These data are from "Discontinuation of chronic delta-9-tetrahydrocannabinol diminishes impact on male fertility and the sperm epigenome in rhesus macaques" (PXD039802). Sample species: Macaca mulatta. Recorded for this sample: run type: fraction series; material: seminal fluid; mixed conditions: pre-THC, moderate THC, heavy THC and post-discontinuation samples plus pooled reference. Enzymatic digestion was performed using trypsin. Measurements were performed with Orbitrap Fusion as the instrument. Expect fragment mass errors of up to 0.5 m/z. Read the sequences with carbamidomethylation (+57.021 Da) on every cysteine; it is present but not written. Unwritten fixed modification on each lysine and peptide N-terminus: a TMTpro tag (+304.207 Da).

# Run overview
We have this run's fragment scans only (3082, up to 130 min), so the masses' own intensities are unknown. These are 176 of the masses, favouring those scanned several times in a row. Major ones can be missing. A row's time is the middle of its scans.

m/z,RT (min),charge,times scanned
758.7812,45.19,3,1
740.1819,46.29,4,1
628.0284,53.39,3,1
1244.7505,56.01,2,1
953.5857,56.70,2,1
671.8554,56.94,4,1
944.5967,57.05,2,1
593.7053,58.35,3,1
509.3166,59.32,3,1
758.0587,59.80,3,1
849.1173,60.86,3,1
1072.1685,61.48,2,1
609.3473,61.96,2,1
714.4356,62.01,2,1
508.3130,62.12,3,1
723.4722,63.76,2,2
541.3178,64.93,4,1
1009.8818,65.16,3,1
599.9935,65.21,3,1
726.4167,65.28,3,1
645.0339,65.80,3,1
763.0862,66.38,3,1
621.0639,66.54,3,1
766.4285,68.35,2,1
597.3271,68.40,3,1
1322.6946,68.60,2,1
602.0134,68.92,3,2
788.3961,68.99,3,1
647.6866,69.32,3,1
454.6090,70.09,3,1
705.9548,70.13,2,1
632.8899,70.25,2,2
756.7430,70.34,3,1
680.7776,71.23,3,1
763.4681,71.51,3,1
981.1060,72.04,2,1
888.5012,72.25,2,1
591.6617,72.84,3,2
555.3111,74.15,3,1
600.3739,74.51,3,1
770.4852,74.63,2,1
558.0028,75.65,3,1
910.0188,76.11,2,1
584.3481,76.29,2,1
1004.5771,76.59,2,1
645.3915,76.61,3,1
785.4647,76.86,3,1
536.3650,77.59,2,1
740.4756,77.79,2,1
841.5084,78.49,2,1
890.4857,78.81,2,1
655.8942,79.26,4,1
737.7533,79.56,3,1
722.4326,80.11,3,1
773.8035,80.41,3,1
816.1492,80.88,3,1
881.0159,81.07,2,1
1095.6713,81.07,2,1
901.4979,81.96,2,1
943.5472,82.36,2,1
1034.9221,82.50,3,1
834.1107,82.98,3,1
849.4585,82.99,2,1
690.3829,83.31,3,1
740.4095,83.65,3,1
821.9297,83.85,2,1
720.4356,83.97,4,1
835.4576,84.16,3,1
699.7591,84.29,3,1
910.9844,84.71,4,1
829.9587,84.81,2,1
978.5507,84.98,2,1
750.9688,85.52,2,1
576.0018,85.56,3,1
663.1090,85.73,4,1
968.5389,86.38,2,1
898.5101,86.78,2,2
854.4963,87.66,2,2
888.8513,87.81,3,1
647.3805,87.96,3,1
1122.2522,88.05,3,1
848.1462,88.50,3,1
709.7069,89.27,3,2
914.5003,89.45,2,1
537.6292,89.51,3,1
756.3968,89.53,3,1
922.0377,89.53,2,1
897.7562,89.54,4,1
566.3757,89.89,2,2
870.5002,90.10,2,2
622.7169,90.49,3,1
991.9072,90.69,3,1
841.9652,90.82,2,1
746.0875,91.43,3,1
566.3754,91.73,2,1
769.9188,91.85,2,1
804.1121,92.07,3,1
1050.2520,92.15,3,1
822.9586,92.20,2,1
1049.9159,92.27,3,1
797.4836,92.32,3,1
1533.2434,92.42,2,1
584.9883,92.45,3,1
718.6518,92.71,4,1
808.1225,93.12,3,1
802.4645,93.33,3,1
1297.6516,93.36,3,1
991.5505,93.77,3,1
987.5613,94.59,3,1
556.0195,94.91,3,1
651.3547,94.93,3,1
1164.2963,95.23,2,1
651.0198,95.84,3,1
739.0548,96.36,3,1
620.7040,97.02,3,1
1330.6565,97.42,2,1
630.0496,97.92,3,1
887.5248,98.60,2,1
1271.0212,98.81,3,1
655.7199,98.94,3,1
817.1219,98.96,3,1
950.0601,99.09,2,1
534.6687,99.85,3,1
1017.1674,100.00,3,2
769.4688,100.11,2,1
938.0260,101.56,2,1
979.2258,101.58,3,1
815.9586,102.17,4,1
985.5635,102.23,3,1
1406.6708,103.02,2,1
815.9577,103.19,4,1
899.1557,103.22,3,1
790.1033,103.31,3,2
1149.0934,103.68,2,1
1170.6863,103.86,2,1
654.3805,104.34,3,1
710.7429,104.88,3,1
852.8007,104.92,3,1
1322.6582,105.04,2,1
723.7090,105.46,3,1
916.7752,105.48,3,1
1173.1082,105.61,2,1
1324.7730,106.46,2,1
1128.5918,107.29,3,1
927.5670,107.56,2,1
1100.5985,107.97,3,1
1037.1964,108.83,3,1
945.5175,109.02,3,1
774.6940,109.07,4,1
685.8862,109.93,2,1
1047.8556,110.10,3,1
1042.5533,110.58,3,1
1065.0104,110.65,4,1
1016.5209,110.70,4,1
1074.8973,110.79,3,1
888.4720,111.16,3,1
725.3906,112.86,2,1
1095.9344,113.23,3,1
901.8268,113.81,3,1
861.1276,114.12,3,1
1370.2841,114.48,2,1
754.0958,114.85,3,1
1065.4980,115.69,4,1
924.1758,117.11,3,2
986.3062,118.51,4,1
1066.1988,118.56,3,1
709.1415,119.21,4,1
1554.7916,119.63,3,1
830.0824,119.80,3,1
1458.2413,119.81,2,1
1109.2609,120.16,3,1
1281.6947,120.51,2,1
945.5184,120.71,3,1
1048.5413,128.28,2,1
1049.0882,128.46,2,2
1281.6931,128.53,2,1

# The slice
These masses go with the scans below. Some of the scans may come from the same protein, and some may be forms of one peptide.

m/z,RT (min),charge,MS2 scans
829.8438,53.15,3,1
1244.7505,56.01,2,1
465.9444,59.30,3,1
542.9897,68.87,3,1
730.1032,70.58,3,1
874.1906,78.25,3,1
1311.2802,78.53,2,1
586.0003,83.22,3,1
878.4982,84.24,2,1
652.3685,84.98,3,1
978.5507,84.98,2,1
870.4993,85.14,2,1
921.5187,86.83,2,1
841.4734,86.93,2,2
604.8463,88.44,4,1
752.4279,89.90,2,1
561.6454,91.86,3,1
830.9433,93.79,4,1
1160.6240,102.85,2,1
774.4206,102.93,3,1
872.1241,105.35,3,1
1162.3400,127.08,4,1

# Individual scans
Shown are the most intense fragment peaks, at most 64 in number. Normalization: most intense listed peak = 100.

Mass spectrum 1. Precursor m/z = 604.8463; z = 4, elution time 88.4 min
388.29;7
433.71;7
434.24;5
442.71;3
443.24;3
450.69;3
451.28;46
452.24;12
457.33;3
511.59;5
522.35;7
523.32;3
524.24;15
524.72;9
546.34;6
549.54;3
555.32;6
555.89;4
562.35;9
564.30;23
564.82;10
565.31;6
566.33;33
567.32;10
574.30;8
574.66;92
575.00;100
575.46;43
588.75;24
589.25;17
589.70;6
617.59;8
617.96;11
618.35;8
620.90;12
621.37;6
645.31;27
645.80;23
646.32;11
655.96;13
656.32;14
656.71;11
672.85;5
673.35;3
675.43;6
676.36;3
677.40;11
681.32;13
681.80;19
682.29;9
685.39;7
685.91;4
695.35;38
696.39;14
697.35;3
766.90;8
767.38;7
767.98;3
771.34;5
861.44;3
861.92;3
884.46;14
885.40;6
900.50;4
Suggested sequence: MYATIYELKEDK (0.99)
From: Lipocalin 2 (LCN2, H9H4D4)
Fragment matches:
388.29;7 none
433.71;7 none
434.24;5 none
442.71;3 none
443.24;3 none
450.69;3 none
451.28;46 y1
452.24;12 y1 M+1
457.33;3 none
511.59;5 none
522.35;7 none
523.32;3 none
524.24;15 b6++
524.72;9 none
546.34;6 none
549.54;3 none
555.32;6 none
555.89;4 none
562.35;9 none
564.30;23 y4++
564.82;10 none
565.31;6 none
566.33;33 y2
567.32;10 y2 M+1
574.30;8 none
574.66;92 none
575.00;100 none
575.46;43 none
588.75;24 b7++
589.25;17 none
589.70;6 none
617.59;8 none
617.96;11 none
618.35;8 none
620.90;12 y5++
621.37;6 none
645.31;27 b8++
645.80;23 none
646.32;11 none
655.96;13 none
656.32;14 none
656.71;11 none
672.85;5 none
673.35;3 none
675.43;6 none
676.36;3 none
677.40;11 none
681.32;13 none
681.80;19 none
682.29;9 none
685.39;7 y6++
685.91;4 none
695.35;38 y3
696.39;14 y3 M+1
697.35;3 none
766.90;8 y7++
767.38;7 none
767.98;3 none
771.34;5 b4
861.44;3 none
861.92;3 none
884.46;14 b5
885.40;6 b5 M+1
900.50;4 none

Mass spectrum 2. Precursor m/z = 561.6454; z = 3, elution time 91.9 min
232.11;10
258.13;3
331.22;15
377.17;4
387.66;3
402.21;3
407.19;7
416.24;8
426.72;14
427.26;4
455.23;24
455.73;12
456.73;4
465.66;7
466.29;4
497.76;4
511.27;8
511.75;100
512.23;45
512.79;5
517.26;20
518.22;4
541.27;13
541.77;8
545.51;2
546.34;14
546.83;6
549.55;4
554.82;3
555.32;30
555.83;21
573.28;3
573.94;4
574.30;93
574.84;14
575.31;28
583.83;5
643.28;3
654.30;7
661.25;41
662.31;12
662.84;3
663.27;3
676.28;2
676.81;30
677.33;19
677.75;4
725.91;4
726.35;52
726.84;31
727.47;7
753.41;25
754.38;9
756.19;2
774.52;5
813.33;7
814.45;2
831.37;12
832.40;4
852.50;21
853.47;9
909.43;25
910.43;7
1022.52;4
Suggested sequence: WYVVGLSGN(deam)AVGR (0.95)
From: Lipocalin 2 (LCN2, H9H4D4)
Fragment matches:
232.11;10 y2
258.13;3 none
331.22;15 y3
377.17;4 none
387.66;3 y8++
402.21;3 y4
407.19;7 none
416.24;8 y9++
426.72;14 b4++
427.26;4 none
455.23;24 b5++
455.73;12 none
456.73;4 none
465.66;7 y10++
466.29;4 none
497.76;4 none
511.27;8 none
511.75;100 b6++
512.23;45 none
512.79;5 none
517.26;20 y5
518.22;4 y5 M+1
541.27;13 none
541.77;8 none
545.51;2 none
546.34;14 b7-H2O++
546.83;6 none
549.55;4 none
554.82;3 none
555.32;30 b7++
555.83;21 none
573.28;3 none
573.94;4 none
574.30;93 y6
574.84;14 b8-H2O++
575.31;28 none
583.83;5 b8++
643.28;3 y7-H2O
654.30;7 b2
661.25;41 y7
662.31;12 y7 M+1
662.84;3 none
663.27;3 none
676.28;2 none
676.81;30 b10++
677.33;19 none
677.75;4 none
725.91;4 none
726.35;52 b11++
726.84;31 none
727.47;7 none
753.41;25 b3
754.38;9 b3 M+1
756.19;2 none
774.52;5 y8
813.33;7 none
814.45;2 none
831.37;12 y9
832.40;4 y9 M+1
852.50;21 b4
853.47;9 b4 M+1
909.43;25 b5
910.43;7 b5 M+1
1022.52;4 b6

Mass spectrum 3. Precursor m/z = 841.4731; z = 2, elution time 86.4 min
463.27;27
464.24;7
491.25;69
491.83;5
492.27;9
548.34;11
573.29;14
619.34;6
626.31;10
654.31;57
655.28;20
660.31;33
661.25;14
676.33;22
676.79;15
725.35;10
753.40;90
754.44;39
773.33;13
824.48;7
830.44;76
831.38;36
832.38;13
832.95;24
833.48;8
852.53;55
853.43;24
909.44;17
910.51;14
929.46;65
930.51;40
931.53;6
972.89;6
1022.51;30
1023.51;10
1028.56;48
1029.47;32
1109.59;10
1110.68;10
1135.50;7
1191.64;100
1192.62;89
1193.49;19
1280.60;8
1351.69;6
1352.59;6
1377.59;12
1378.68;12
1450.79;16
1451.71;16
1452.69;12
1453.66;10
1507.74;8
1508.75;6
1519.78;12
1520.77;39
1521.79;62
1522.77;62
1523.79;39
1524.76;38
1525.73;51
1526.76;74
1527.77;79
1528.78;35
Compared with scan 2, the neutral mass is about 0.98 Da lighter. The peaks in common include that scan's b2, b3, b4, b5 and b6.
Suggested sequence: WYVVGLSGNAVGR (0.99)
From: Lipocalin 2 (LCN2, H9H4D4)
Fragment matches:
463.27;27 a1
464.24;7 none
491.25;69 b1
491.83;5 none
492.27;9 none
548.34;11 none
573.29;14 y6
619.34;6 none
626.31;10 a2
654.31;57 b2
655.28;20 b2 M+1
660.31;33 y7
661.25;14 y7 M+1
676.33;22 none
676.79;15 none
725.35;10 a3
753.40;90 b3
754.44;39 b3 M+1
773.33;13 y8
824.48;7 a4
830.44;76 y9
831.38;36 y9 M+1
832.38;13 none
832.95;24 none
833.48;8 none
852.53;55 b4
853.43;24 b4 M+1
909.44;17 b5
910.51;14 none
929.46;65 y10
930.51;40 y10 M+1
931.53;6 none
972.89;6 none
1022.51;30 b6
1023.51;10 b6 M+1
1028.56;48 y11
1029.47;32 y11 M+1
1109.59;10 b7
1110.68;10 none
1135.50;7 none
1191.64;100 y12
1192.62;89 y12 M+1
1193.49;19 none
1280.60;8 b9
1351.69;6 b10
1352.59;6 none
1377.59;12 none
1378.68;12 none
1450.79;16 b11
1451.71;16 b11 M+1
1452.69;12 none
1453.66;10 none
1507.74;8 b12
1508.75;6 b12 M+1
1519.78;12 none
1520.77;39 none
1521.79;62 none
1522.77;62 none
1523.79;39 none
1524.76;38 none
1525.73;51 none
1526.76;74 none
1527.77;79 none
1528.78;35 none

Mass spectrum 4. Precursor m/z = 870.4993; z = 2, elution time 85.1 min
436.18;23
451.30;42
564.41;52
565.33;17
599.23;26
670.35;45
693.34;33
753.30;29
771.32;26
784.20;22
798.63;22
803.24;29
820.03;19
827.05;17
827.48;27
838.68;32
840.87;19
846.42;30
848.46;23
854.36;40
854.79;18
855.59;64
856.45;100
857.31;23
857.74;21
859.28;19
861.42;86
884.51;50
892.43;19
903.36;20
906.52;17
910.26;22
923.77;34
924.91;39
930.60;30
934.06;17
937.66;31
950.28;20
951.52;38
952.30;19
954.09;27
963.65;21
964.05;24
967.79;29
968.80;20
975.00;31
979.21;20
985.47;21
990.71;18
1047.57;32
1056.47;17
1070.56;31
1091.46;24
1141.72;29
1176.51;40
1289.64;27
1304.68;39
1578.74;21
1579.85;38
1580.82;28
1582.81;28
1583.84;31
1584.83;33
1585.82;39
Against scan 1, the neutral mass is about 676.37 Da lighter. The peaks in common include scan 1's b4, b5 and y1.
Suggested sequence: MYATIYELK (0.99)
From: Lipocalin 2 (LCN2, H9H4D4)
Fragment matches:
436.18;23 b1
451.30;42 y1
564.41;52 y2
565.33;17 y2 M+1
599.23;26 b2
670.35;45 b3
693.34;33 y3
753.30;29 b4-H2O
771.32;26 b4
784.20;22 none
798.63;22 none
803.24;29 none
820.03;19 none
827.05;17 none
827.48;27 none
838.68;32 none
840.87;19 none
846.42;30 none
848.46;23 none
854.36;40 none
854.79;18 none
855.59;64 none
856.45;100 y4
857.31;23 y4 M+1
857.74;21 none
859.28;19 none
861.42;86 p-H2O++
884.51;50 b5
892.43;19 none
903.36;20 none
906.52;17 none
910.26;22 none
923.77;34 none
924.91;39 none
930.60;30 none
934.06;17 none
937.66;31 none
950.28;20 none
951.52;38 none
952.30;19 none
954.09;27 none
963.65;21 none
964.05;24 none
967.79;29 none
968.80;20 none
975.00;31 none
979.21;20 none
985.47;21 none
990.71;18 none
1047.57;32 b6
1056.47;17 none
1070.56;31 y6
1091.46;24 none
1141.72;29 y7
1176.51;40 b7
1289.64;27 b8
1304.68;39 y8
1578.74;21 none
1579.85;38 none
1580.82;28 none
1582.81;28 none
1583.84;31 none
1584.83;33 none
1585.82;39 none

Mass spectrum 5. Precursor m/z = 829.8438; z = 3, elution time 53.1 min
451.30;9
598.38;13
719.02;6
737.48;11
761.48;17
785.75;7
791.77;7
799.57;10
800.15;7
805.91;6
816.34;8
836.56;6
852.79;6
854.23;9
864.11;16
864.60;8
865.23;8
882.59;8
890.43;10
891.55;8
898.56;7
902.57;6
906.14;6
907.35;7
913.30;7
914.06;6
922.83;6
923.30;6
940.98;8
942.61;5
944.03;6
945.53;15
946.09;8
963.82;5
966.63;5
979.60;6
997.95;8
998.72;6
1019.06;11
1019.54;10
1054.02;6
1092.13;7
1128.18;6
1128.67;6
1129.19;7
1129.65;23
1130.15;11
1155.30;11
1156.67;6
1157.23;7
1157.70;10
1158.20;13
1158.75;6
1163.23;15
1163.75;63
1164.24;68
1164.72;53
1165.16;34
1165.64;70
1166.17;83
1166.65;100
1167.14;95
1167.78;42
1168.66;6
Suggested sequence: KVSQNKEYFK (0.90)
From: Lipocalin 2 (LCN2, H9H4D4)
Fragment matches:
451.30;9 y1
598.38;13 y2
719.02;6 y6++
737.48;11 b1
761.48;17 y3
785.75;7 none
791.77;7 none
799.57;10 b6++
800.15;7 none
805.91;6 none
816.34;8 none
836.56;6 b2
852.79;6 none
854.23;9 none
864.11;16 b7++
864.60;8 none
865.23;8 none
882.59;8 none
890.43;10 y4
891.55;8 none
898.56;7 none
902.57;6 none
906.14;6 none
907.35;7 none
913.30;7 none
914.06;6 none
922.83;6 none
923.30;6 none
940.98;8 none
942.61;5 none
944.03;6 none
945.53;15 b8++
946.09;8 none
963.82;5 none
966.63;5 none
979.60;6 none
997.95;8 none
998.72;6 none
1019.06;11 b9++
1019.54;10 none
1054.02;6 none
1092.13;7 none
1128.18;6 none
1128.67;6 none
1129.19;7 none
1129.65;23 none
1130.15;11 none
1155.30;11 none
1156.67;6 none
1157.23;7 none
1157.70;10 none
1158.20;13 none
1158.75;6 none
1163.23;15 none
1163.75;63 none
1164.24;68 none
1164.72;53 none
1165.16;34 none
1165.64;70 b5
1166.17;83 none
1166.65;100 none
1167.14;95 none
1167.78;42 none
1168.66;6 none

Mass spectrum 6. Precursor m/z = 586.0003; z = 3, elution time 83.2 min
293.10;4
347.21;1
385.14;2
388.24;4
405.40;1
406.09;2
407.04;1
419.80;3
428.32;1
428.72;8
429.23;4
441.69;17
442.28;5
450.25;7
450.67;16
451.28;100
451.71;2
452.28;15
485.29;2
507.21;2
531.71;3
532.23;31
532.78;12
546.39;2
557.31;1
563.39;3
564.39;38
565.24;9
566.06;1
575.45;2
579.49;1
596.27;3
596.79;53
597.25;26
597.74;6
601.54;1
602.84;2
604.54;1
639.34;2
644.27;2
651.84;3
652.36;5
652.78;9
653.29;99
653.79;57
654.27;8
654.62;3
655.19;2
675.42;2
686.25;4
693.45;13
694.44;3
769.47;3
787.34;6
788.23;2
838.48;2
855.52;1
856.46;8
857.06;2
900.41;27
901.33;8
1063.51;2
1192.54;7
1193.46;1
Against scan 4, the neutral mass is about 16.00 Da heavier. The peaks in common include scan 4's y1, y2, y3 and y4. Moved by the same mass: that scan's b3 to 686.25, b4 to 787.34, b5 to 900.41, b6 to 1063.51, b7 to 1192.54.
Suggested sequence: M(ox)YATIYELK (0.99)
From: Lipocalin 2 (LCN2, H9H4D4)
Fragment matches:
293.10;4 none
347.21;1 none
385.14;2 none
388.24;4 none
405.40;1 none
406.09;2 none
407.04;1 none
419.80;3 y4-H2O++
428.32;1 none
428.72;8 y4++
429.23;4 none
441.69;17 b5-H2O++
442.28;5 none
450.25;7 none
450.67;16 b5++
451.28;100 y1
451.71;2 none
452.28;15 none
485.29;2 none
507.21;2 none
531.71;3 none
532.23;31 b6++
532.78;12 none
546.39;2 y2-H2O
557.31;1 none
563.39;3 none
564.39;38 y2
565.24;9 y2 M+1
566.06;1 none
575.45;2 none
579.49;1 none
596.27;3 none
596.79;53 b7++
597.25;26 none
597.74;6 none
601.54;1 none
602.84;2 none
604.54;1 none
639.34;2 none
644.27;2 none
651.84;3 none
652.36;5 none
652.78;9 y8++
653.29;99 none
653.79;57 b8++
654.27;8 none
654.62;3 none
655.19;2 none
675.42;2 y3-H2O
686.25;4 b3
693.45;13 y3
694.44;3 y3 M+1
769.47;3 none
787.34;6 b4
788.23;2 b4 M+1
838.48;2 none
855.52;1 none
856.46;8 y4
857.06;2 none
900.41;27 b5
901.33;8 b5 M+1
1063.51;2 b6
1192.54;7 b7
1193.46;1 b7 M+1

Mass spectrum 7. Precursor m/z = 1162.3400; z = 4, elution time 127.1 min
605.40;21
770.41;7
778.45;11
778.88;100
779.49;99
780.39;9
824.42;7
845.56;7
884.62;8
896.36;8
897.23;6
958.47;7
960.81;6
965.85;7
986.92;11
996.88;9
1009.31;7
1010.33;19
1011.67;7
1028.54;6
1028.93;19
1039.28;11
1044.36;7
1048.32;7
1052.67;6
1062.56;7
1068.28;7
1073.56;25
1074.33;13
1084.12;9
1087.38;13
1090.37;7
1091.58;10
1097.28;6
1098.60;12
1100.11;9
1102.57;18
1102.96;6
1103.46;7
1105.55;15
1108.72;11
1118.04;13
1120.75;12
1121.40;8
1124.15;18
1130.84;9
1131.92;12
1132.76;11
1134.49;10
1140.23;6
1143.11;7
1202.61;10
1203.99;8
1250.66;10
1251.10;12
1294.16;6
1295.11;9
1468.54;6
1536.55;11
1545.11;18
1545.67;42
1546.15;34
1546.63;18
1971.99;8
Suggested sequence: unknown

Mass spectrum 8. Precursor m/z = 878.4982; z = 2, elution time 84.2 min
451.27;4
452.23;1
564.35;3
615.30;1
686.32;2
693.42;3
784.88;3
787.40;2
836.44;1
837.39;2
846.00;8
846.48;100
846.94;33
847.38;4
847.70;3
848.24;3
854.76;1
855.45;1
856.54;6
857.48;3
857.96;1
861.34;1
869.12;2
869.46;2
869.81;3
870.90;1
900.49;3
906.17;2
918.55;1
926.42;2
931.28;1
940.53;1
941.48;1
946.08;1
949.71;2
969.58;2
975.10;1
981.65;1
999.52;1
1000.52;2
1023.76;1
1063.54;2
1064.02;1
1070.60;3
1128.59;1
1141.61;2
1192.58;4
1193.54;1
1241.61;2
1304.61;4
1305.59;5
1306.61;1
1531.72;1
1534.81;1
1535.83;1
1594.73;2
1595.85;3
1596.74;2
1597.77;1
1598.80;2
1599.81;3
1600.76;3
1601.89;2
Same neutral mass as scan 6, at another charge. Shared peaks include that scan's b4, b5, b6, b7, y1, y2, y3 and y4.
Suggested sequence: M(ox)YATIYELK (0.90)
From: Lipocalin 2 (LCN2, H9H4D4)
Fragment matches:
451.27;4 y1
452.23;1 none
564.35;3 y2
615.30;1 none
686.32;2 b3
693.42;3 y3
784.88;3 none
787.40;2 b4
836.44;1 none
837.39;2 none
846.00;8 none
846.48;100 none
846.94;33 none
847.38;4 none
847.70;3 none
848.24;3 none
854.76;1 none
855.45;1 none
856.54;6 y4
857.48;3 y4 M+1
857.96;1 none
861.34;1 none
869.12;2 none
869.46;2 none
869.81;3 none
870.90;1 none
900.49;3 b5
906.17;2 none
918.55;1 none
926.42;2 none
931.28;1 none
940.53;1 none
941.48;1 none
946.08;1 none
949.71;2 none
969.58;2 y5
975.10;1 none
981.65;1 none
999.52;1 none
1000.52;2 none
1023.76;1 none
1063.54;2 b6
1064.02;1 none
1070.60;3 y6
1128.59;1 none
1141.61;2 none
1192.58;4 b7
1193.54;1 b7 M+1
1241.61;2 none
1304.61;4 y8
1305.59;5 b8
1306.61;1 b8 M+1
1531.72;1 none
1534.81;1 none
1535.83;1 none
1594.73;2 none
1595.85;3 none
1596.74;2 none
1597.77;1 none
1598.80;2 none
1599.81;3 none
1600.76;3 none
1601.89;2 none

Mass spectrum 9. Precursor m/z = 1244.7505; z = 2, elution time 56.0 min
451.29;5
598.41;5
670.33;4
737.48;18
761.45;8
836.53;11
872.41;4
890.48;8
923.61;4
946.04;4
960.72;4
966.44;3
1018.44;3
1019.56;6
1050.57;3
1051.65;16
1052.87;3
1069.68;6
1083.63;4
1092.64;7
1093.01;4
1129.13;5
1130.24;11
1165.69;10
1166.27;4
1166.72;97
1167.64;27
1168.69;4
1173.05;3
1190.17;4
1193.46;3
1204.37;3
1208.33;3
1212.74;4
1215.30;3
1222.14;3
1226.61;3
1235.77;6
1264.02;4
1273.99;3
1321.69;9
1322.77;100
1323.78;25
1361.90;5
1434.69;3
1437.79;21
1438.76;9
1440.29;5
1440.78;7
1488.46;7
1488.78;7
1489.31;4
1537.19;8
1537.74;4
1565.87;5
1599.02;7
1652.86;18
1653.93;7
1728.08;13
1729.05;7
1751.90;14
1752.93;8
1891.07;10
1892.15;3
Against scan 5, the neutral mass is about 0.98 Da heavier. Recurring here: that scan's b1, b2, y1, y2, y3 and y4.
Suggested sequence: KVSQN(deam)KEYFK (0.99)
From: Lipocalin 2 (LCN2, H9H4D4)
Fragment matches:
451.29;5 y1
598.41;5 y2
670.33;4 none
737.48;18 b1
761.45;8 y3
836.53;11 b2
872.41;4 y4-H2O
890.48;8 y4
923.61;4 b3
946.04;4 b8++
960.72;4 none
966.44;3 none
1018.44;3 none
1019.56;6 none
1050.57;3 none
1051.65;16 b4
1052.87;3 none
1069.68;6 none
1083.63;4 none
1092.64;7 none
1093.01;4 none
1129.13;5 none
1130.24;11 none
1165.69;10 none
1166.27;4 none
1166.72;97 b5
1167.64;27 b5 M+1
1168.69;4 none
1173.05;3 none
1190.17;4 none
1193.46;3 none
1204.37;3 none
1208.33;3 none
1212.74;4 none
1215.30;3 none
1222.14;3 none
1226.61;3 none
1235.77;6 p-H2O++
1264.02;4 none
1273.99;3 none
1321.69;9 none
1322.77;100 y5
1323.78;25 y5 M+1
1361.90;5 none
1434.69;3 none
1437.79;21 y6
1438.76;9 y6 M+1
1440.29;5 none
1440.78;7 none
1488.46;7 none
1488.78;7 none
1489.31;4 none
1537.19;8 none
1537.74;4 none
1565.87;5 y7
1599.02;7 b6
1652.86;18 y8
1653.93;7 y8 M+1
1728.08;13 b7
1729.05;7 b7 M+1
1751.90;14 y9
1752.93;8 y9 M+1
1891.07;10 b8
1892.15;3 b8 M+1

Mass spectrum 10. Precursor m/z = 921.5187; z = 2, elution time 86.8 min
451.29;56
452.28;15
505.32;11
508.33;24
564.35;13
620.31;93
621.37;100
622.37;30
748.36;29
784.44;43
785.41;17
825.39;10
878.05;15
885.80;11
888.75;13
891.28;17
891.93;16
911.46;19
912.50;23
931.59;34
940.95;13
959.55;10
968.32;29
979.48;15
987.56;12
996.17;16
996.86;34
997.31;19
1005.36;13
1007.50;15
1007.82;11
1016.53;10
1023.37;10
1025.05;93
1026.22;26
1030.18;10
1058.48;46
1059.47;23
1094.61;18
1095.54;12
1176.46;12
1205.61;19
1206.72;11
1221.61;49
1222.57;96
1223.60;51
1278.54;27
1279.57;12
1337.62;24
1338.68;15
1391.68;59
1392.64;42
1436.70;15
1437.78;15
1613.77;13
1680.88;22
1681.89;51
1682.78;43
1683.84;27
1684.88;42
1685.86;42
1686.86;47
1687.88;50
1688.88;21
Suggested sequence: TVDQYFYGIK (0.99)
From: Alpha-mannosidase (WDR83OS, F7BW43)
Fragment matches:
451.29;56 y1
452.28;15 y1 M+1
505.32;11 b2
508.33;24 none
564.35;13 y2
620.31;93 b3
621.37;100 y3
622.37;30 y3 M+1
748.36;29 b4
784.44;43 y4
785.41;17 y4 M+1
825.39;10 none
878.05;15 none
885.80;11 none
888.75;13 none
891.28;17 none
891.93;16 none
911.46;19 b5
912.50;23 p-H2O++
931.59;34 y5
940.95;13 none
959.55;10 none
968.32;29 none
979.48;15 none
987.56;12 none
996.17;16 none
996.86;34 none
997.31;19 none
1005.36;13 none
1007.50;15 none
1007.82;11 none
1016.53;10 none
1023.37;10 none
1025.05;93 none
1026.22;26 none
1030.18;10 none
1058.48;46 b6
1059.47;23 b6 M+1
1094.61;18 y6
1095.54;12 y6 M+1
1176.46;12 none
1205.61;19 y7-NH3
1206.72;11 y7-NH3 M+1
1221.61;49 b7
1222.57;96 y7
1223.60;51 y7 M+1
1278.54;27 b8
1279.57;12 b8 M+1
1337.62;24 y8
1338.68;15 y8 M+1
1391.68;59 b9
1392.64;42 b9 M+1
1436.70;15 y9
1437.78;15 y9 M+1
1613.77;13 none
1680.88;22 none
1681.89;51 none
1682.78;43 none
1683.84;27 none
1684.88;42 none
1685.86;42 none
1686.86;47 none
1687.88;50 none
1688.88;21 none

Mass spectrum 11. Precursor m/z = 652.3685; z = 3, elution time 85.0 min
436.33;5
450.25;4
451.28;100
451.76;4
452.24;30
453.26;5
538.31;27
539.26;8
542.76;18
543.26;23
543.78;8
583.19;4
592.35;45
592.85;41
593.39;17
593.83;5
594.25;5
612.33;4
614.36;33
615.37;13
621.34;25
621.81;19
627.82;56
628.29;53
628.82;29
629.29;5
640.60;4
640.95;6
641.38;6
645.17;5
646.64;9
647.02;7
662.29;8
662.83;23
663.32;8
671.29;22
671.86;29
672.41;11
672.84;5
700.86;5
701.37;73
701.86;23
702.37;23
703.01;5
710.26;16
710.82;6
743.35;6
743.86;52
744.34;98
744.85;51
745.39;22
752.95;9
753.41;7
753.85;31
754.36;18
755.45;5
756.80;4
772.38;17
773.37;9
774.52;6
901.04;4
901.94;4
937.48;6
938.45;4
Suggested sequence: NFGSVQFVASYK (0.99)
From: Lactadherin isoform a (MFGE8, G7MYS0)
Fragment matches:
436.33;5 none
450.25;4 none
451.28;100 y1
451.76;4 none
452.24;30 none
453.26;5 none
538.31;27 a2
539.26;8 none
542.76;18 none
543.26;23 b7++
543.78;8 none
583.19;4 none
592.35;45 b8++
592.85;41 none
593.39;17 none
593.83;5 none
594.25;5 none
612.33;4 none
614.36;33 y2
615.37;13 y2 M+1
621.34;25 none
621.81;19 none
627.82;56 b9++
628.29;53 none
628.82;29 none
629.29;5 none
640.60;4 none
640.95;6 none
641.38;6 none
645.17;5 none
646.64;9 p-H2O+++
647.02;7 none
662.29;8 b10-H2O++
662.83;23 none
663.32;8 none
671.29;22 b10++
671.86;29 none
672.41;11 none
672.84;5 none
700.86;5 none
701.37;73 y3
701.86;23 none
702.37;23 none
703.01;5 none
710.26;16 b4
710.82;6 none
743.35;6 none
743.86;52 b11-H2O++
744.34;98 none
744.85;51 none
745.39;22 none
752.95;9 b11++
753.41;7 none
753.85;31 none
754.36;18 y4-H2O
755.45;5 none
756.80;4 none
772.38;17 y4
773.37;9 y4 M+1
774.52;6 none
901.04;4 none
901.94;4 none
937.48;6 b6
938.45;4 b6 M+1

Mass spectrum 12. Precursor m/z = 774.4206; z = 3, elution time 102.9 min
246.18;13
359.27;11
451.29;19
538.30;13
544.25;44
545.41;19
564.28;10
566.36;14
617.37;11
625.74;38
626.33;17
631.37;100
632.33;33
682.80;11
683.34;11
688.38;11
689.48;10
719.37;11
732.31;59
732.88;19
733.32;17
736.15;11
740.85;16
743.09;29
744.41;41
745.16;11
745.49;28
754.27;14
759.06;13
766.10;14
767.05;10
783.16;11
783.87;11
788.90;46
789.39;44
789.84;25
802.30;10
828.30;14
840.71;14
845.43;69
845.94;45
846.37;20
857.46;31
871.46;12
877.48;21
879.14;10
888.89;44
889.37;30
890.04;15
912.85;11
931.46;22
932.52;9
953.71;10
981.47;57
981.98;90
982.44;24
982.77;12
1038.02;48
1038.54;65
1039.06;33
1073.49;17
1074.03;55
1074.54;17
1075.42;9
Suggested sequence: QLAAGWGSCEVLLSNALAR at M+1 (0.99)
From: Alpha-mannosidase (WDR83OS, F7BW43)
Fragment matches:
246.18;13 y2
359.27;11 y3
451.29;19 none
538.30;13 none
544.25;44 y5
545.41;19 y5 M+1
564.28;10 none
566.36;14 none
617.37;11 b3
625.74;38 none
626.33;17 none
631.37;100 y6
632.33;33 y6 M+1
682.80;11 b10++
683.34;11 none
688.38;11 b4
689.48;10 none
719.37;11 none
732.31;59 b11++
732.88;19 none
733.32;17 none
736.15;11 none
740.85;16 none
743.09;29 none
744.41;41 y7
745.16;11 none
745.49;28 none
754.27;14 none
759.06;13 none
766.10;14 none
767.05;10 none
783.16;11 none
783.87;11 none
788.90;46 none
789.39;44 b12++
789.84;25 none
802.30;10 none
828.30;14 none
840.71;14 none
845.43;69 b13++
845.94;45 none
846.37;20 none
857.46;31 y8
871.46;12 none
877.48;21 none
879.14;10 none
888.89;44 b14++
889.37;30 none
890.04;15 none
912.85;11 none
931.46;22 b6
932.52;9 b6 M+1
953.71;10 none
981.47;57 none
981.98;90 b16++
982.44;24 none
982.77;12 none
1038.02;48 none
1038.54;65 b17++
1039.06;33 none
1073.49;17 none
1074.03;55 b18++
1074.54;17 none
1075.42;9 none

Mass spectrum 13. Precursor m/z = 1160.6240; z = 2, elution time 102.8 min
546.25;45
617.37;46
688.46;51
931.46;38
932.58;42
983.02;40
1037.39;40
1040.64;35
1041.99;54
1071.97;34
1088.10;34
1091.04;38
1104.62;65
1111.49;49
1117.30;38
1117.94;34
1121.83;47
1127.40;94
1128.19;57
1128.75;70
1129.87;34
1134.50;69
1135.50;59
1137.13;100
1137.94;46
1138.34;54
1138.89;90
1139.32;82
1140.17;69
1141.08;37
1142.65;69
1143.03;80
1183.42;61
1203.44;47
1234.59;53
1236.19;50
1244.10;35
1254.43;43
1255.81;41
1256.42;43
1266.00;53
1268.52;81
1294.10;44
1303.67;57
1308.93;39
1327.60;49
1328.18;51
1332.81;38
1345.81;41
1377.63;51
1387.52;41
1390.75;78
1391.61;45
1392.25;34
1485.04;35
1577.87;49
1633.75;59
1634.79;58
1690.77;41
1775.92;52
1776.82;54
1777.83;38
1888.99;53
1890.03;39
Suggested sequence: QLAAGWGSCEVLLSNALAR (0.90)
From: Alpha-mannosidase (WDR83OS, F7BW43)
Fragment matches:
546.25;45 b2
617.37;46 b3
688.46;51 b4
931.46;38 b6
932.58;42 none
983.02;40 none
1037.39;40 none
1040.64;35 none
1041.99;54 none
1071.97;34 none
1088.10;34 none
1091.04;38 none
1104.62;65 none
1111.49;49 none
1117.30;38 none
1117.94;34 none
1121.83;47 none
1127.40;94 none
1128.19;57 none
1128.75;70 none
1129.87;34 none
1134.50;69 none
1135.50;59 none
1137.13;100 none
1137.94;46 none
1138.34;54 none
1138.89;90 none
1139.32;82 none
1140.17;69 none
1141.08;37 none
1142.65;69 none
1143.03;80 none
1183.42;61 none
1203.44;47 none
1234.59;53 none
1236.19;50 none
1244.10;35 none
1254.43;43 none
1255.81;41 none
1256.42;43 none
1266.00;53 none
1268.52;81 none
1294.10;44 none
1303.67;57 none
1308.93;39 none
1327.60;49 none
1328.18;51 none
1332.81;38 y12
1345.81;41 none
1377.63;51 none
1387.52;41 none
1390.75;78 none
1391.61;45 none
1392.25;34 none
1485.04;35 none
1577.87;49 none
1633.75;59 none
1634.79;58 none
1690.77;41 none
1775.92;52 none
1776.82;54 none
1777.83;38 none
1888.99;53 none
1890.03;39 none

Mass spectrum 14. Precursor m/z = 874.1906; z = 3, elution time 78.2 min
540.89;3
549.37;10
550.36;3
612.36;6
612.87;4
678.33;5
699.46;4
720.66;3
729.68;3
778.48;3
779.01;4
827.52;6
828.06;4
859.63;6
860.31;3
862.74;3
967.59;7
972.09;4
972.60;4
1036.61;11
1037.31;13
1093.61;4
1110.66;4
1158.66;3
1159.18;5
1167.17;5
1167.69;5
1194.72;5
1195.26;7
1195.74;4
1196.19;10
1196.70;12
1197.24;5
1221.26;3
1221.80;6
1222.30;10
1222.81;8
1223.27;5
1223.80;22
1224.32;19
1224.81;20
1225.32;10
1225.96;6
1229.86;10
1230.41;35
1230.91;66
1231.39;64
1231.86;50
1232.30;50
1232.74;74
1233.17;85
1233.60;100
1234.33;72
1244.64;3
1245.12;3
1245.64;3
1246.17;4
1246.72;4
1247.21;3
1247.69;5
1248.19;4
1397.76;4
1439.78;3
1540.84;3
Suggested sequence: TKELTSELKENFIR (0.90)
From: Lipocalin 2 (LCN2, H9H4D4)
Fragment matches:
540.89;3 none
549.37;10 y4
550.36;3 y4 M+1
612.36;6 y7++
612.87;4 none
678.33;5 y5
699.46;4 b7++
720.66;3 y9++
729.68;3 none
778.48;3 none
779.01;4 none
827.52;6 y11++
828.06;4 none
859.63;6 none
860.31;3 none
862.74;3 none
967.59;7 b3
972.09;4 none
972.60;4 none
1036.61;11 b10++
1037.31;13 none
1093.61;4 none
1110.66;4 y6
1158.66;3 none
1159.18;5 none
1167.17;5 none
1167.69;5 none
1194.72;5 none
1195.26;7 none
1195.74;4 none
1196.19;10 none
1196.70;12 none
1197.24;5 none
1221.26;3 none
1221.80;6 none
1222.30;10 none
1222.81;8 none
1223.27;5 none
1223.80;22 y7 or b13++
1224.32;19 none
1224.81;20 none
1225.32;10 none
1225.96;6 none
1229.86;10 none
1230.41;35 none
1230.91;66 none
1231.39;64 none
1231.86;50 none
1232.30;50 none
1232.74;74 none
1233.17;85 none
1233.60;100 none
1234.33;72 none
1244.64;3 none
1245.12;3 none
1245.64;3 none
1246.17;4 none
1246.72;4 none
1247.21;3 none
1247.69;5 none
1248.19;4 none
1397.76;4 b7
1439.78;3 y9
1540.84;3 y10

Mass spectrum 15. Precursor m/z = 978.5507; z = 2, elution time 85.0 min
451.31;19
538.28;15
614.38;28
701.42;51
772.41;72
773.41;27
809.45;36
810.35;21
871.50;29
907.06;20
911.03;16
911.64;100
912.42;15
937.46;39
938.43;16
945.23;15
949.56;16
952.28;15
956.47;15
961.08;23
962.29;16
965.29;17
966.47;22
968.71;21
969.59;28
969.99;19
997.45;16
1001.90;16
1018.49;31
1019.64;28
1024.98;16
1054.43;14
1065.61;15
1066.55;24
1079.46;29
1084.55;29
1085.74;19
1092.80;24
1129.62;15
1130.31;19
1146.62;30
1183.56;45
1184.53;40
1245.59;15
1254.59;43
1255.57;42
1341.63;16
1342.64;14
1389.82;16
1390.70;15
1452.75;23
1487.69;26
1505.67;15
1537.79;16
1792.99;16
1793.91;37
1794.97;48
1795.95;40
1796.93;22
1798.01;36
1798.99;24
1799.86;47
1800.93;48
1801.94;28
Suggested sequence: NFGSVQFVASYK at M+1 (0.99)
From: Lactadherin isoform a (MFGE8, G7MYS0)
Fragment matches:
451.31;19 y1
538.28;15 a2
614.38;28 y2
701.42;51 y3
772.41;72 y4
773.41;27 y4 M+1
809.45;36 b5
810.35;21 b5 M+1
871.50;29 y5
907.06;20 none
911.03;16 none
911.64;100 none
912.42;15 none
937.46;39 b6
938.43;16 b6 M+1
945.23;15 none
949.56;16 none
952.28;15 none
956.47;15 none
961.08;23 none
962.29;16 none
965.29;17 none
966.47;22 none
968.71;21 none
969.59;28 none
969.99;19 none
997.45;16 none
1001.90;16 none
1018.49;31 y6
1019.64;28 none
1024.98;16 none
1054.43;14 none
1065.61;15 none
1066.55;24 b7-H2O
1079.46;29 none
1084.55;29 b7
1085.74;19 b7 M+1
1092.80;24 none
1129.62;15 y7-NH3
1130.31;19 none
1146.62;30 y7
1183.56;45 b8
1184.53;40 b8 M+1
1245.59;15 y8
1254.59;43 b9
1255.57;42 b9 M+1
1341.63;16 b10
1342.64;14 b10 M+1
1389.82;16 y10
1390.70;15 y10 M+1
1452.75;23 none
1487.69;26 b11-NH3
1505.67;15 none
1537.79;16 none
1792.99;16 none
1793.91;37 none
1794.97;48 none
1795.95;40 none
1796.93;22 none
1798.01;36 none
1798.99;24 none
1799.86;47 none
1800.93;48 none
1801.94;28 none

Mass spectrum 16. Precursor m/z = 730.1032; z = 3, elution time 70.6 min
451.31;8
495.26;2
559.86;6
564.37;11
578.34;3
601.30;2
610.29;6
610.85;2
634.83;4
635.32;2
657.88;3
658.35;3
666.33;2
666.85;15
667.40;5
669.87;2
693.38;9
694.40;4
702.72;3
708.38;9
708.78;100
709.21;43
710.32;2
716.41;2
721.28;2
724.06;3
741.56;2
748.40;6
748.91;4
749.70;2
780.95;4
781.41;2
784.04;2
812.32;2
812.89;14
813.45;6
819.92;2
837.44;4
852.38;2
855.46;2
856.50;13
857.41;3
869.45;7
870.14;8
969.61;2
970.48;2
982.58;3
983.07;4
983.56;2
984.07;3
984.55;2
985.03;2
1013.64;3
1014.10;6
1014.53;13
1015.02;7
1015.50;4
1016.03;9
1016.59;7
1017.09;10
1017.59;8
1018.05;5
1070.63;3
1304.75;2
Compared with scan 8, this peptide measures about 432.31 Da heavier. Recurring here: that scan's y1, y2, y3, y4, y5, y6 and y8.
Suggested sequence: KM(ox)YATIYELK (0.99)
From: Lipocalin 2 (LCN2, H9H4D4)
Fragment matches:
451.31;8 y1
495.26;2 none
559.86;6 none
564.37;11 y2
578.34;3 none
601.30;2 none
610.29;6 b5++
610.85;2 none
634.83;4 none
635.32;2 none
657.88;3 none
658.35;3 none
666.33;2 none
666.85;15 b6++
667.40;5 none
669.87;2 none
693.38;9 y3
694.40;4 y3 M+1
702.72;3 none
708.38;9 none
708.78;100 none
709.21;43 a1
710.32;2 none
716.41;2 none
721.28;2 none
724.06;3 none
741.56;2 none
748.40;6 b7++
748.91;4 none
749.70;2 none
780.95;4 none
781.41;2 none
784.04;2 none
812.32;2 none
812.89;14 b8++
813.45;6 none
819.92;2 none
837.44;4 none
852.38;2 none
855.46;2 none
856.50;13 y4
857.41;3 y4 M+1
869.45;7 b9++
870.14;8 none
969.61;2 y5
970.48;2 y5 M+1
982.58;3 none
983.07;4 none
983.56;2 none
984.07;3 none
984.55;2 none
985.03;2 none
1013.64;3 none
1014.10;6 none
1014.53;13 none
1015.02;7 none
1015.50;4 none
1016.03;9 none
1016.59;7 none
1017.09;10 none
1017.59;8 none
1018.05;5 none
1070.63;3 y6
1304.75;2 y8

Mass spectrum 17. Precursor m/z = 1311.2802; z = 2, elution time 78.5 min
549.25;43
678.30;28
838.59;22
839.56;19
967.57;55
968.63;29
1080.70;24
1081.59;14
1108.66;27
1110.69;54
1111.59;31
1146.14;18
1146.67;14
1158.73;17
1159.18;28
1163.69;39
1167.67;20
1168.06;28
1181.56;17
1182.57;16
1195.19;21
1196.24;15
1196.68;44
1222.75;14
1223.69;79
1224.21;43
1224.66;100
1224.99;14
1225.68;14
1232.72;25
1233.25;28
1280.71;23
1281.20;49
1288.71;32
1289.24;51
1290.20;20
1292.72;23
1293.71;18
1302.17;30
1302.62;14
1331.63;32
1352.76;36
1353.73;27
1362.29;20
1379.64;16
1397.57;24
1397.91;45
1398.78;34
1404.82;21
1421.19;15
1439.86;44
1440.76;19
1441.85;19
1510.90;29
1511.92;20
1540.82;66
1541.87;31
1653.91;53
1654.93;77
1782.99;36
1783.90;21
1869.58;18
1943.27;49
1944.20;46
Suggested sequence: TKELTSELKENFIR at M+1 (0.95) or TKELTSELKEN(deam)FIR (0.05)
The 1 Da shift has two readings: isotope or deamidation.
From: Lipocalin 2 (LCN2, H9H4D4)
Fragment matches for the first candidate:
549.25;43 y4
678.30;28 y5
838.59;22 b2
839.56;19 none
967.57;55 b3
968.63;29 b3 M+1
1080.70;24 b4
1081.59;14 b4 M+1
1108.66;27 none
1110.69;54 y6
1111.59;31 y6 M+1
1146.14;18 none
1146.67;14 none
1158.73;17 none
1159.18;28 none
1163.69;39 b5-H2O
1167.67;20 none
1168.06;28 none
1181.56;17 none
1182.57;16 none
1195.19;21 none
1196.24;15 none
1196.68;44 none
1222.75;14 none
1223.69;79 y7
1224.21;43 none
1224.66;100 none
1224.99;14 none
1225.68;14 none
1232.72;25 none
1233.25;28 none
1280.71;23 none
1281.20;49 none
1288.71;32 none
1289.24;51 none
1290.20;20 none
1292.72;23 none
1293.71;18 none
1302.17;30 none
1302.62;14 none
1331.63;32 none
1352.76;36 y8
1353.73;27 y8 M+1
1362.29;20 none
1379.64;16 none
1397.57;24 none
1397.91;45 b7
1398.78;34 b7 M+1
1404.82;21 none
1421.19;15 none
1439.86;44 y9
1440.76;19 y9 M+1
1441.85;19 none
1510.90;29 b8
1511.92;20 b8 M+1
1540.82;66 y10
1541.87;31 y10 M+1
1653.91;53 y11
1654.93;77 none
1782.99;36 y12
1783.90;21 y12 M+1
1869.58;18 none
1943.27;49 b9
1944.20;46 b9 M+1

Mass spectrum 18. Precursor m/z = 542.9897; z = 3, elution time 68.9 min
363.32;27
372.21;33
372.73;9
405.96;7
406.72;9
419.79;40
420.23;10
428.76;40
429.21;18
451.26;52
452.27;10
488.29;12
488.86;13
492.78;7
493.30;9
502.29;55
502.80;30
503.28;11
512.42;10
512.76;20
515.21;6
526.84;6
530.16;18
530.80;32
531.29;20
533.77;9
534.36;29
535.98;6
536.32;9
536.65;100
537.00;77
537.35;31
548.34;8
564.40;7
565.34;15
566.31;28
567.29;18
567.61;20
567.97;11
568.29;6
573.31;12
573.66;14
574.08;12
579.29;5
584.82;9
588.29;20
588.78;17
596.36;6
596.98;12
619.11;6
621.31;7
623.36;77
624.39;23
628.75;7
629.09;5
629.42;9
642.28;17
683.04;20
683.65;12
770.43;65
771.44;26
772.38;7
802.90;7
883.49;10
Suggested sequence: unidentified

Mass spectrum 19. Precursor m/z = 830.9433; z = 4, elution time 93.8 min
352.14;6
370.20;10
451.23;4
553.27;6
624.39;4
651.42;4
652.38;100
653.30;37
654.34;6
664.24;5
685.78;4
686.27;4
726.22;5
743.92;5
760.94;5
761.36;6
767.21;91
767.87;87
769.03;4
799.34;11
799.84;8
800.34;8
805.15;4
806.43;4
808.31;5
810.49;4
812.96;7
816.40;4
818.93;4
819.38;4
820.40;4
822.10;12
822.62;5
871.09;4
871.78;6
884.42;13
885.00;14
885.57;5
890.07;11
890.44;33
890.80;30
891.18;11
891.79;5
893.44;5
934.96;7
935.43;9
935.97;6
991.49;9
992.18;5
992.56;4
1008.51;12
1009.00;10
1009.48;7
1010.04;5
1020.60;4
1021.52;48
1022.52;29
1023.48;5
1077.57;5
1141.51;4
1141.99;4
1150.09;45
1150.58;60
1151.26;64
Suggested sequence: TFVPGSQPGEFTLGNIQNHPGLTSYVVR at M+1 (0.90)
From: Lipocalin 2 (LCN2, H9H4D4)
Fragment matches:
352.14;6 none
370.20;10 none
451.23;4 none
553.27;6 b2
624.39;4 a3
651.42;4 none
652.38;100 b3
653.30;37 b3 M+1
654.34;6 none
664.24;5 none
685.78;4 none
686.27;4 none
726.22;5 none
743.92;5 none
760.94;5 none
761.36;6 none
767.21;91 y21+++
767.87;87 none
769.03;4 none
799.34;11 y14++
799.84;8 none
800.34;8 none
805.15;4 none
806.43;4 b5
808.31;5 none
810.49;4 none
812.96;7 none
816.40;4 none
818.93;4 none
819.38;4 none
820.40;4 none
822.10;12 none
822.62;5 none
871.09;4 none
871.78;6 none
884.42;13 y16++
885.00;14 none
885.57;5 none
890.07;11 none
890.44;33 y25+++
890.80;30 none
891.18;11 none
891.79;5 none
893.44;5 b6
934.96;7 none
935.43;9 y17++
935.97;6 none
991.49;9 y9
992.18;5 none
992.56;4 none
1008.51;12 y18++
1009.00;10 none
1009.48;7 none
1010.04;5 none
1020.60;4 none
1021.52;48 b7
1022.52;29 b7 M+1
1023.48;5 none
1077.57;5 none
1141.51;4 none
1141.99;4 none
1150.09;45 none
1150.58;60 y21++
1151.26;64 none

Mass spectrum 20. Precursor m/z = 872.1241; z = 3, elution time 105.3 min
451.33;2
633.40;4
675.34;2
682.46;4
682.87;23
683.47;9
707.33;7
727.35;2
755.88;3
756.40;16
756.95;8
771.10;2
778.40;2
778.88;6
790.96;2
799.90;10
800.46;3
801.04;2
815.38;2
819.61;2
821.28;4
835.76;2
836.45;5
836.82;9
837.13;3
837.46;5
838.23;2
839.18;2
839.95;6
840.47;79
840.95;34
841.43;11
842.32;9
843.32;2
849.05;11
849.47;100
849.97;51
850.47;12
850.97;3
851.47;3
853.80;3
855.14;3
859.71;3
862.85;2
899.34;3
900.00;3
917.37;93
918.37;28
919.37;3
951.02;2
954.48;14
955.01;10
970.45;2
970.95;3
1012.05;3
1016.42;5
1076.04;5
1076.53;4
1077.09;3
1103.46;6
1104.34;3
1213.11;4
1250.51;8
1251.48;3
Suggested sequence: SLGLPENHIVFSVPIDQCIDG (0.99)
From: Lipocalin 2 (LCN2, H9H4D4)
Fragment matches:
451.33;2 none
633.40;4 none
675.34;2 b4
682.46;4 none
682.87;23 b10++
683.47;9 none
707.33;7 y6
727.35;2 none
755.88;3 none
756.40;16 b11++
756.95;8 none
771.10;2 none
778.40;2 none
778.88;6 none
790.96;2 none
799.90;10 b12++
800.46;3 none
801.04;2 none
815.38;2 none
819.61;2 none
821.28;4 none
835.76;2 none
836.45;5 none
836.82;9 none
837.13;3 none
837.46;5 none
838.23;2 none
839.18;2 none
839.95;6 none
840.47;79 b13-H2O++
840.95;34 none
841.43;11 none
842.32;9 none
843.32;2 none
849.05;11 none
849.47;100 b13++
849.97;51 none
850.47;12 none
850.97;3 none
851.47;3 none
853.80;3 none
855.14;3 none
859.71;3 none
862.85;2 none
899.34;3 y8-H2O
900.00;3 none
917.37;93 y8
918.37;28 y8 M+1
919.37;3 none
951.02;2 none
954.48;14 b15++
955.01;10 none
970.45;2 y17++
970.95;3 none
1012.05;3 b16++
1016.42;5 y9
1076.04;5 b17++
1076.53;4 none
1077.09;3 none
1103.46;6 y10
1104.34;3 y10 M+1
1213.11;4 none
1250.51;8 y11
1251.48;3 y11 M+1

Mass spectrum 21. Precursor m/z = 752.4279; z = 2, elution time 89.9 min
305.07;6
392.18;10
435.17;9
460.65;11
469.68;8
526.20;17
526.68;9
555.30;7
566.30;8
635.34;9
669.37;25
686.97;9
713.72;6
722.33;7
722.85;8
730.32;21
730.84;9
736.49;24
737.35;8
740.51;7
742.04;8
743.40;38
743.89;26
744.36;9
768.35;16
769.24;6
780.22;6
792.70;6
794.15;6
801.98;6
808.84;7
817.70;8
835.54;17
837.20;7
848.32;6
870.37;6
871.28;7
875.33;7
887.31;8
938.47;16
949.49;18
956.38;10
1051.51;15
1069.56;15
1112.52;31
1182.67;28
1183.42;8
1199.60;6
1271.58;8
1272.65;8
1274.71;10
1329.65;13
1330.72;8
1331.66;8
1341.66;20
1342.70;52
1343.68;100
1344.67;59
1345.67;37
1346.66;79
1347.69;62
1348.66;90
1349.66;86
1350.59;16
Suggested sequence: SYNVTSILFR (0.99)
From: Lipocalin 2 (LCN2, H9H4D4)
Fragment matches:
305.07;6 y2-NH3
392.18;10 b1
435.17;9 y3
460.65;11 none
469.68;8 none
526.20;17 none
526.68;9 none
555.30;7 b2
566.30;8 none
635.34;9 y5
669.37;25 b3
686.97;9 none
713.72;6 none
722.33;7 none
722.85;8 none
730.32;21 none
730.84;9 none
736.49;24 y6
737.35;8 y6 M+1
740.51;7 a4
742.04;8 none
743.40;38 p-H2O++
743.89;26 none
744.36;9 none
768.35;16 b4
769.24;6 b4 M+1
780.22;6 none
792.70;6 none
794.15;6 none
801.98;6 none
808.84;7 none
817.70;8 none
835.54;17 y7
837.20;7 none
848.32;6 none
870.37;6 none
871.28;7 none
875.33;7 none
887.31;8 none
938.47;16 b6-H2O
949.49;18 y8
956.38;10 b6
1051.51;15 b7-H2O
1069.56;15 b7
1112.52;31 y9
1182.67;28 b8
1183.42;8 none
1199.60;6 none
1271.58;8 none
1272.65;8 none
1274.71;10 none
1329.65;13 b9
1330.72;8 b9 M+1
1331.66;8 none
1341.66;20 none
1342.70;52 none
1343.68;100 none
1344.67;59 none
1345.67;37 none
1346.66;79 none
1347.69;62 none
1348.66;90 none
1349.66;86 none
1350.59;16 none

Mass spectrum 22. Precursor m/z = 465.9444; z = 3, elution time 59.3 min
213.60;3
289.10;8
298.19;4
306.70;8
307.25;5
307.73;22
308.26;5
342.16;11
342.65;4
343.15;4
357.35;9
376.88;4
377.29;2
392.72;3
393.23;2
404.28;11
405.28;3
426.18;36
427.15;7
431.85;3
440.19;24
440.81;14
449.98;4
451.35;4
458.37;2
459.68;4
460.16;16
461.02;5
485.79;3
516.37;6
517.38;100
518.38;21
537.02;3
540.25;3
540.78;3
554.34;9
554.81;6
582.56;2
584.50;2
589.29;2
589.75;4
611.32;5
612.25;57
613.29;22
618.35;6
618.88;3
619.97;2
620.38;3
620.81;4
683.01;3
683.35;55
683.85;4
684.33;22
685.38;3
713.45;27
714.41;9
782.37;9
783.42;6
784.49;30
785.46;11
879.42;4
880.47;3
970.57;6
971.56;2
Suggested sequence: VLPVAWHNR (0.99)
From: Lactadherin isoform a (MFGE8, G7MYS0)
Fragment matches:
213.60;3 y3++
289.10;8 y2
298.19;4 none
306.70;8 y4++
307.25;5 none
307.73;22 b3++
308.26;5 none
342.16;11 y5++
342.65;4 none
343.15;4 none
357.35;9 b4++
376.88;4 none
377.29;2 none
392.72;3 b5++
393.23;2 none
404.28;11 b1
405.28;3 b1 M+1
426.18;36 y3
427.15;7 y3 M+1
431.85;3 none
440.19;24 y7++
440.81;14 none
449.98;4 none
451.35;4 none
458.37;2 none
459.68;4 none
460.16;16 p-H2O+++
461.02;5 none
485.79;3 b6++
516.37;6 none
517.38;100 b2
518.38;21 b2 M+1
537.02;3 none
540.25;3 none
540.78;3 none
554.34;9 b7++
554.81;6 none
582.56;2 none
584.50;2 none
589.29;2 none
589.75;4 none
611.32;5 b8++
612.25;57 y4
613.29;22 y4 M+1
618.35;6 none
618.88;3 none
619.97;2 none
620.38;3 none
620.81;4 none
683.01;3 none
683.35;55 y5
683.85;4 none
684.33;22 none
685.38;3 none
713.45;27 b4
714.41;9 b4 M+1
782.37;9 y6
783.42;6 y6 M+1
784.49;30 b5
785.46;11 b5 M+1
879.42;4 y7
880.47;3 none
970.57;6 b6
971.56;2 b6 M+1

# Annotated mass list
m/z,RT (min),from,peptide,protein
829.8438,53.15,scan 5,KVSQNKEYFK,LCN2
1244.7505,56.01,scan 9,KVSQN(deam)KEYFK,LCN2
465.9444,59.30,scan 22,VLPVAWHNR,MFGE8
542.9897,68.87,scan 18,no label,-
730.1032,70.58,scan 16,KM(ox)YATIYELK,LCN2
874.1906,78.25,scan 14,TKELTSELKENFIR,LCN2
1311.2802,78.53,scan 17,TKELTSELKENFIR at M+1,LCN2
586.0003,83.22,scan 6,M(ox)YATIYELK,LCN2
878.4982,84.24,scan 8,M(ox)YATIYELK,LCN2
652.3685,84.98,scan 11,NFGSVQFVASYK,MFGE8
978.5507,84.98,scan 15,NFGSVQFVASYK at M+1,MFGE8
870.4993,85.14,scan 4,MYATIYELK,LCN2
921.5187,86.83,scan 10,TVDQYFYGIK,WDR83OS
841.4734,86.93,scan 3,WYVVGLSGNAVGR,LCN2
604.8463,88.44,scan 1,MYATIYELKEDK,LCN2
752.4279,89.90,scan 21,SYNVTSILFR,LCN2
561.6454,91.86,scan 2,WYVVGLSGN(deam)AVGR,LCN2
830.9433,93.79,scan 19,TFVPGSQPGEFTLGNIQNHPGLTSYVVR at M+1,LCN2
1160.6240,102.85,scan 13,QLAAGWGSCEVLLSNALAR,WDR83OS
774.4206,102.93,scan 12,QLAAGWGSCEVLLSNALAR at M+1,WDR83OS
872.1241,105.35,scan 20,SLGLPENHIVFSVPIDQCIDG,LCN2
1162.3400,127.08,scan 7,no label,-

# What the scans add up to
- Scans 1, 2, 3, 4, 5, 6, 8, 9, 14, 16, 17, 19, 20 and 21: 9 peptides of Lipocalin 2 (LCN2, H9H4D4). These scans cover residues 90-102, 109-131, 141-168, 184-193, 200-213 and 217-237 of its 237 residues.
- Scans 10, 12 and 13: 2 peptides of Alpha-mannosidase (WDR83OS, F7BW43). These scans cover residues 81-90 and 466-484 of its 1013 residues.
- Scans 11, 15 and 22: 2 peptides of Lactadherin isoform a (MFGE8, G7MYS0). These scans cover residues 309-320 and 369-377 of its 387 residues.